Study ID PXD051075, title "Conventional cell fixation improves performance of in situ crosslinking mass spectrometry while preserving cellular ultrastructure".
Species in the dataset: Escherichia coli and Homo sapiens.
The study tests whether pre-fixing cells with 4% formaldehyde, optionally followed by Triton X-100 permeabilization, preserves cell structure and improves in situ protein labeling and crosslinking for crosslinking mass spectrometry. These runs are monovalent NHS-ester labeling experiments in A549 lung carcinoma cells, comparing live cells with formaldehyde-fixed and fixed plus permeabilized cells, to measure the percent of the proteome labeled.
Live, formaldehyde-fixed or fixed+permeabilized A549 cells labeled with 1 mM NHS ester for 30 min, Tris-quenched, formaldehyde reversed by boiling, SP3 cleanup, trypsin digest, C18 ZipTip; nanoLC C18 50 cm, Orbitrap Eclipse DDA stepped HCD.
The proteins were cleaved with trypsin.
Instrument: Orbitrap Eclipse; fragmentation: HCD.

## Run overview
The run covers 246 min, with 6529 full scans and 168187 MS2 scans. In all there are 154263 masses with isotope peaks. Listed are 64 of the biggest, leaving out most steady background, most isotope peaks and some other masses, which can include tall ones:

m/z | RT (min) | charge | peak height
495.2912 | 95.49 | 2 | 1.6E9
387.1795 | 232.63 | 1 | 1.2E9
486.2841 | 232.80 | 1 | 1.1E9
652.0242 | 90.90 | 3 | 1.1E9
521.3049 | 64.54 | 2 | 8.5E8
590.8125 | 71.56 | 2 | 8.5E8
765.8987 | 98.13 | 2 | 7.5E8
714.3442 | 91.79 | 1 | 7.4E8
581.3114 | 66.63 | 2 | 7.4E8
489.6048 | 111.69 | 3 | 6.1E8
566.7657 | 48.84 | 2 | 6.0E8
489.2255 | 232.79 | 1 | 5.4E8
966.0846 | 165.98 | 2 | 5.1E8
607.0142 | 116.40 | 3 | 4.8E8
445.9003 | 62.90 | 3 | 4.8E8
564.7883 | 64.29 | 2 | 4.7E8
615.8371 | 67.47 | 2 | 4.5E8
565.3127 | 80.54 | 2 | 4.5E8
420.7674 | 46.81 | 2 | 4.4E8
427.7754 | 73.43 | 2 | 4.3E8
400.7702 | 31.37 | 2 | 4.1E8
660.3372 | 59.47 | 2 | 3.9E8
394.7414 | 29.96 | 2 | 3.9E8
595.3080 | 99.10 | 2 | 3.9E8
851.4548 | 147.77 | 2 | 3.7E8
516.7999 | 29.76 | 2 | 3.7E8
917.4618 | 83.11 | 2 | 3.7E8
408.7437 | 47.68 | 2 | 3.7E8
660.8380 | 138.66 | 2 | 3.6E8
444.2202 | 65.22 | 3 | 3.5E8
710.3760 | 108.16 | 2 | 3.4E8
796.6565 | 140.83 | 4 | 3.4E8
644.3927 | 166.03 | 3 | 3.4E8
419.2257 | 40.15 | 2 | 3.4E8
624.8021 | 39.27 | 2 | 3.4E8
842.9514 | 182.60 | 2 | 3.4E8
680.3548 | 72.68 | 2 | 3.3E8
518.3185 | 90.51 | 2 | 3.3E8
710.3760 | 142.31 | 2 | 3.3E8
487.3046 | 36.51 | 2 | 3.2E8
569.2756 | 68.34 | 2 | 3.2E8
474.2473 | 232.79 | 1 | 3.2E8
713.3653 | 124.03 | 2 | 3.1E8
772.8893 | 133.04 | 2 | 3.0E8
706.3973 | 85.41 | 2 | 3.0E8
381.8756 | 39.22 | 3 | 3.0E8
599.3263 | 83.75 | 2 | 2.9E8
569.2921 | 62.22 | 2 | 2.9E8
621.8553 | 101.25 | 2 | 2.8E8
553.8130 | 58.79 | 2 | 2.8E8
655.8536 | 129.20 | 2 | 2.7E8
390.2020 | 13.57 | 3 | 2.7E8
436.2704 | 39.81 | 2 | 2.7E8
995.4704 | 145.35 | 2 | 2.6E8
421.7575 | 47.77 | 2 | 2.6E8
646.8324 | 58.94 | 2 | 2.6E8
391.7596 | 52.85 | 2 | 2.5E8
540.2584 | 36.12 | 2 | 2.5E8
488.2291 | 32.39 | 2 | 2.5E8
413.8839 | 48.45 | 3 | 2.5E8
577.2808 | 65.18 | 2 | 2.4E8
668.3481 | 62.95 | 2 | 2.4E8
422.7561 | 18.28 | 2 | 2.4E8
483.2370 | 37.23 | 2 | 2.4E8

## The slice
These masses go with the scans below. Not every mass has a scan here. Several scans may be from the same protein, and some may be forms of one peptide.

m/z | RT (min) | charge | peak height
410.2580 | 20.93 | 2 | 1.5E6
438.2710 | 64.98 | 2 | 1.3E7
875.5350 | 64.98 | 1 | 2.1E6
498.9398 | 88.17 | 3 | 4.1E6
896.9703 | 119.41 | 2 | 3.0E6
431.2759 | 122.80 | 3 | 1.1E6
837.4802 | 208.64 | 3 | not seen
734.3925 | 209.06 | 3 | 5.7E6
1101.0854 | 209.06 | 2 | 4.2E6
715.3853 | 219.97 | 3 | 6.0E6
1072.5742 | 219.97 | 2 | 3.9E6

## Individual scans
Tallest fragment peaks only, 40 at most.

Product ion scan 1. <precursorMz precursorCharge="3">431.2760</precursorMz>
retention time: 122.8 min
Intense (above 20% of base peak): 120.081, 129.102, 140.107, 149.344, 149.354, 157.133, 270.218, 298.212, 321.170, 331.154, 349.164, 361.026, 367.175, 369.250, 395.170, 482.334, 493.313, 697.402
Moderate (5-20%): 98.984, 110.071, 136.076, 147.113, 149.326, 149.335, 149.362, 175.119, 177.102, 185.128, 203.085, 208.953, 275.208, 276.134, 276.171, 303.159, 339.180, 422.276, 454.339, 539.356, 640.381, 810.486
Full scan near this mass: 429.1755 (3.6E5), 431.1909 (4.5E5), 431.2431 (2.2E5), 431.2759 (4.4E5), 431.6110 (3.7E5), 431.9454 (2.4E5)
First choice: K[Propionyl]IAILGFAFKK [likely]; or [Propionyl]-KIAILGFAFKK [long shot]
Fragment assignments for the first candidate: 120.08 F immonium; 129.10 y(1)-H2O; 147.11 y(1); 157.13 a(1); 185.13 b(3)++; 270.22 a(2); 275.21 y(2); 276.13 internal GFA; 298.21 b(2); 369.25 b(3); 422.28 y(3); 454.34 a(4); 482.33 b(4); 493.31 y(4); 640.38 y(5); 697.40 y(6); 810.49 y(7)

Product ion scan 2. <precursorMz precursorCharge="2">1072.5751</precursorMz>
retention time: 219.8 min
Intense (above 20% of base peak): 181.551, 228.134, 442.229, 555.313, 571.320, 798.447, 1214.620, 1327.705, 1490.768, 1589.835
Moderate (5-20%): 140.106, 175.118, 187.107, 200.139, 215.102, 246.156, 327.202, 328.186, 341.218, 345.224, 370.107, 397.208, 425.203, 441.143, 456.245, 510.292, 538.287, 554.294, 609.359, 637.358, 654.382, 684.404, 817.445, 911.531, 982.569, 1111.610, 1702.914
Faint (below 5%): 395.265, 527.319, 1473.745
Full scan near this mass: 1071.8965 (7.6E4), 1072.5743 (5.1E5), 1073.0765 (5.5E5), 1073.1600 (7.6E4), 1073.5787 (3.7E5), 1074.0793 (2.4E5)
First choice: DVLNLVYLCEALNLPEVAR [near certain]
Fragment assignments: 175.12 y(1); 187.11 a(2); 200.14 internal LN-CO; 215.10 b(2); 228.13 internal LN; 246.16 y(2); 327.20 internal VLN; 328.19 b(3); 341.22 internal LNL; 345.22 y(3); 397.21 internal PEVA; 425.20 b(4)-NH3; 442.23 b(4); 527.32 a(5); 538.29 b(5)-NH3; 554.29 y(5)-NH3; 555.31 b(5); 571.32 y(5); 637.36 b(6)-NH3; 654.38 b(6); 684.40 y(6); 798.45 y(7); 817.45 b(7); 911.53 y(8); 982.57 y(9); 1111.61 y(10); 1214.62 y(11); 1327.71 y(12); 1473.75 y(13)-NH3; 1490.77 y(13); 1589.84 y(14); 1702.91 y(15)

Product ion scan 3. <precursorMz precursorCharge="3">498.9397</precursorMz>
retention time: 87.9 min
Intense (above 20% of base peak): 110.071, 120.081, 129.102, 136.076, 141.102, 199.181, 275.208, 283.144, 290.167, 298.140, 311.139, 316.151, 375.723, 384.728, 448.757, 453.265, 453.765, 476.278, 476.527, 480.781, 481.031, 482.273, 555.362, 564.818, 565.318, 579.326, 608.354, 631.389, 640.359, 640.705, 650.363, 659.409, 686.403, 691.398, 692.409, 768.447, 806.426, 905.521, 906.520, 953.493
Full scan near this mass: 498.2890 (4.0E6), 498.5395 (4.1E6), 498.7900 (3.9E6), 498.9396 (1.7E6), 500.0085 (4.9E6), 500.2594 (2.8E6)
First choice: IIDSLFN[Deamidated]TVTDKK [likely]
Fragment assignments: 120.08 F immonium; 129.10 y(1)-H2O; 199.18 a(2); 275.21 y(2); 691.40 y(6); 806.43 y(7); 953.49 y(8)

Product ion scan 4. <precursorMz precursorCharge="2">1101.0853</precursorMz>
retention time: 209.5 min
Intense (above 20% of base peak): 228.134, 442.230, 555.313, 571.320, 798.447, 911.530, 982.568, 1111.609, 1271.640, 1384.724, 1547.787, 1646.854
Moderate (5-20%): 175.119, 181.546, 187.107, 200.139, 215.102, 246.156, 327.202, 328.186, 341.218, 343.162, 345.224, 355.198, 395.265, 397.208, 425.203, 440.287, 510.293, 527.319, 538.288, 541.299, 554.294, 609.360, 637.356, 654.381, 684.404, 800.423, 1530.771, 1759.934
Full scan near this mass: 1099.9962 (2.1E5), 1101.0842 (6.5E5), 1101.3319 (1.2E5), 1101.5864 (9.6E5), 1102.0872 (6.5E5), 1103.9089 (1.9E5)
Against scan 2, this peptide measures about 57.02 Da heavier. Shared peaks include scan 2's y(2), y(3), y(5), y(6), y(7), y(8), y(9) and y(10). Shifted by that mass: scan 2's y(11) to 1271.64, y(12) to 1384.72, y(13) to 1547.79, y(14) to 1646.85, y(15) to 1759.93.
First choice: DVLNLVYLC[Carbamidomethyl]EALNLPEVAR [near certain]
Fragment assignments: 175.12 y(1); 187.11 a(2); 200.14 internal LN-CO; 215.10 b(2); 228.13 internal LN; 246.16 y(2); 327.20 internal VLN; 328.19 b(3); 341.22 internal LNL; 345.22 y(3); 397.21 internal PEVA; 425.20 b(4)-NH3; 440.29 internal VLNL; 442.23 b(4); 527.32 a(5); 538.29 b(5)-NH3; 554.29 y(5)-NH3; 555.31 b(5); 571.32 y(5); 637.36 b(6)-NH3; 654.38 b(6); 684.40 y(6); 798.45 y(7); 800.42 b(7)-NH3; 911.53 y(8); 982.57 y(9); 1111.61 y(10); 1271.64 y(11); 1384.72 y(12); 1530.77 y(13)-NH3; 1547.79 y(13); 1646.85 y(14); 1759.93 y(15)

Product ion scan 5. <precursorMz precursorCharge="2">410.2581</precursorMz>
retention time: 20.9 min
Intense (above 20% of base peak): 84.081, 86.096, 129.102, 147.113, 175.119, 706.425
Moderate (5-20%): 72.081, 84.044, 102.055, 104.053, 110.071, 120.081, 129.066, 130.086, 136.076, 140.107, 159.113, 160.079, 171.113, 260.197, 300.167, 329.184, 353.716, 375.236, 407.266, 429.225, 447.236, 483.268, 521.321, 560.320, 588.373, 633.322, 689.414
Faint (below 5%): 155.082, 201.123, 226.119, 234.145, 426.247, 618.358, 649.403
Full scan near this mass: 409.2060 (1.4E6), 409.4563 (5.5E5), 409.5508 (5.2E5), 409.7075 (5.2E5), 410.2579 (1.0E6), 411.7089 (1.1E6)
First choice: IGNKFLK [near certain]
Fragment assignments: 84.08 K-NH3 immonium; 86.10 L/I immonium; 120.08 F immonium; 129.10 y(1)-H2O; 130.09 y(1)-NH3; 147.11 y(1); 171.11 b(2); 260.20 y(2); 300.17 internal GNK; 353.72 y(6)++; 407.27 y(3); 447.24 internal GNKF; 560.32 b(5); 649.40 y(5); 706.43 y(6)

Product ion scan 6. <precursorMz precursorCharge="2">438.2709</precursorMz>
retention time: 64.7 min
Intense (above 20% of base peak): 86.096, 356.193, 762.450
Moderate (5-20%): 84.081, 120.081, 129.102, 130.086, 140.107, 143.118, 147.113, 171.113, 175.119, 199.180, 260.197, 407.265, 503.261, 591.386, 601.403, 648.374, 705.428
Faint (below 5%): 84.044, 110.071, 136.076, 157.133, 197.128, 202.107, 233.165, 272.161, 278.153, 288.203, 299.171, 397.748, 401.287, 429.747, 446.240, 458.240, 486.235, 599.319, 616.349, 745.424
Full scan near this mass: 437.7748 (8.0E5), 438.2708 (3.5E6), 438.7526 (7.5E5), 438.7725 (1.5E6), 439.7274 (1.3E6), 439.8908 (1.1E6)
Compared with scan 5, the neutral mass is about 56.03 Da heavier. Shared peaks include scan 5's b(2), y(1), y(2) and y(3). Shifted by that mass: that scan's b(5) to 616.35, y(5) to 705.43, y(6) to 762.45.
First choice: IGNK[Propionyl]FLK [very likely]
Fragment assignments: 84.08 K-NH3 immonium; 86.10 L/I immonium; 120.08 F immonium; 129.10 y(1)-H2O; 130.09 y(1)-NH3; 143.12 a(2); 147.11 y(1); 171.11 b(2); 260.20 y(2); 299.17 internal NK[Propionyl]; 356.19 internal GNK[Propionyl]; 407.27 y(3); 446.24 internal NK[Propionyl]F; 503.26 internal GNK[Propionyl]F; 591.39 y(4); 599.32 b(5)-NH3; 616.35 b(5); 705.43 y(5); 745.42 y(6)-NH3; 762.45 y(6)

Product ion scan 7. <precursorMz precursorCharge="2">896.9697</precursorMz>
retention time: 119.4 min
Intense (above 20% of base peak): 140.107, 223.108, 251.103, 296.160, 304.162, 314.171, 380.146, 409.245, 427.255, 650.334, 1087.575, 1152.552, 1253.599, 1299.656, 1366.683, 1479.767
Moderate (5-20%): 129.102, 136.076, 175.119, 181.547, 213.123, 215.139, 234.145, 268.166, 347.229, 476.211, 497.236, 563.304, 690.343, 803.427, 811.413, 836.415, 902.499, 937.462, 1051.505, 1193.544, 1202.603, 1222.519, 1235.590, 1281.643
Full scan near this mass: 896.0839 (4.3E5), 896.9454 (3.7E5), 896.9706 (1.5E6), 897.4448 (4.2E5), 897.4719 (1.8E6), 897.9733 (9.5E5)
First choice: EK[Propionyl]ILTTNTWSSELSK [very likely]
Fragment assignments: 129.10 y(1)-H2O; 215.14 internal LT; 234.15 y(2); 296.16 b(2)-H2O; 314.17 b(2); 347.23 y(3); 409.25 b(3)-H2O; 427.26 b(3); 563.30 y(5); 650.33 y(6); 836.42 y(7); 937.46 y(8); 1051.51 y(9); 1152.55 y(10); 1235.59 y(11)-H2O; 1253.60 y(11); 1299.66 b(11)-H2O; 1366.68 y(12); 1479.77 y(13)

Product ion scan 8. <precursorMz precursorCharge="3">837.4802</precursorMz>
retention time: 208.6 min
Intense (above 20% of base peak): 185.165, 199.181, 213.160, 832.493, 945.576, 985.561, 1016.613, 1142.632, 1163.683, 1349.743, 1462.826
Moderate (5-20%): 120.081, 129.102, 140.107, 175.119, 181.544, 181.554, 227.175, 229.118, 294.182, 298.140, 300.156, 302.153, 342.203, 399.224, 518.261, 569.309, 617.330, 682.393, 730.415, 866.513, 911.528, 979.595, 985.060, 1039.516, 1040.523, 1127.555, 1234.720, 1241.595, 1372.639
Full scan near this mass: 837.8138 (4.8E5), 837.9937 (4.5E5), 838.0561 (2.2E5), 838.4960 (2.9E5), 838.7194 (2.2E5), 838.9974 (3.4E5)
First choice: IIDSLFNTVTDK[Propionyl]KIAILGFAFK [long shot]; or IIDSLFNTVTDKK[Propionyl]IAILGFAFK [long shot]
Fragment assignments for the first candidate: 120.08 F immonium; 129.10 y(1)-H2O; 199.18 a(2); 227.18 b(2); 294.18 y(2); 342.20 b(3); 569.31 y(5); 682.39 y(6); 866.51 y(8); 911.53 y(16)++; 979.60 y(9); 985.06 y(17)++; 985.56 y(17)++ iso1; 1142.63 y(20)++

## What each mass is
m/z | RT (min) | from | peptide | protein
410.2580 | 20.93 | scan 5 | IGNKFLK | UGDH
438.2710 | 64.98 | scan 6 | IGNK[Propionyl]FLK | UGDH
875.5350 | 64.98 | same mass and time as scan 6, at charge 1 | IGNK[Propionyl]FLK | UGDH
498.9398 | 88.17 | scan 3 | IIDSLFN[Deamidated]TVTDKK (uncertain) | UGDH, if the peptide is right
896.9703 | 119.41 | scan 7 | EK[Propionyl]ILTTNTWSSELSK | UGDH
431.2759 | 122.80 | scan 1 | K[Propionyl]IAILGFAFKK (site uncertain) | UGDH
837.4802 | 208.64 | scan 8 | IIDSLFNTVTDK[Propionyl]KIAILGFAFK (only a guess) | UGDH, if the peptide is right
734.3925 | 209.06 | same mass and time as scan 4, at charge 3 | DVLNLVYLC[Carbamidomethyl]EALNLPEVAR | UGDH
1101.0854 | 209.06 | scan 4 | DVLNLVYLC[Carbamidomethyl]EALNLPEVAR | UGDH
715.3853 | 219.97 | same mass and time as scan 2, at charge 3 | DVLNLVYLCEALNLPEVAR | UGDH
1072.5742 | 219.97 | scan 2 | DVLNLVYLCEALNLPEVAR | UGDH

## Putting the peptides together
- Scans 1, 2, 4, 5, 6 and 7: 4 peptides of UDP-glucose 6-dehydrogenase (UGDH, O60701). These scans cover residues 206-220, 261-267, 280-298 and 330-340 of its 494 residues. Scans 3 and 8 may belong here too.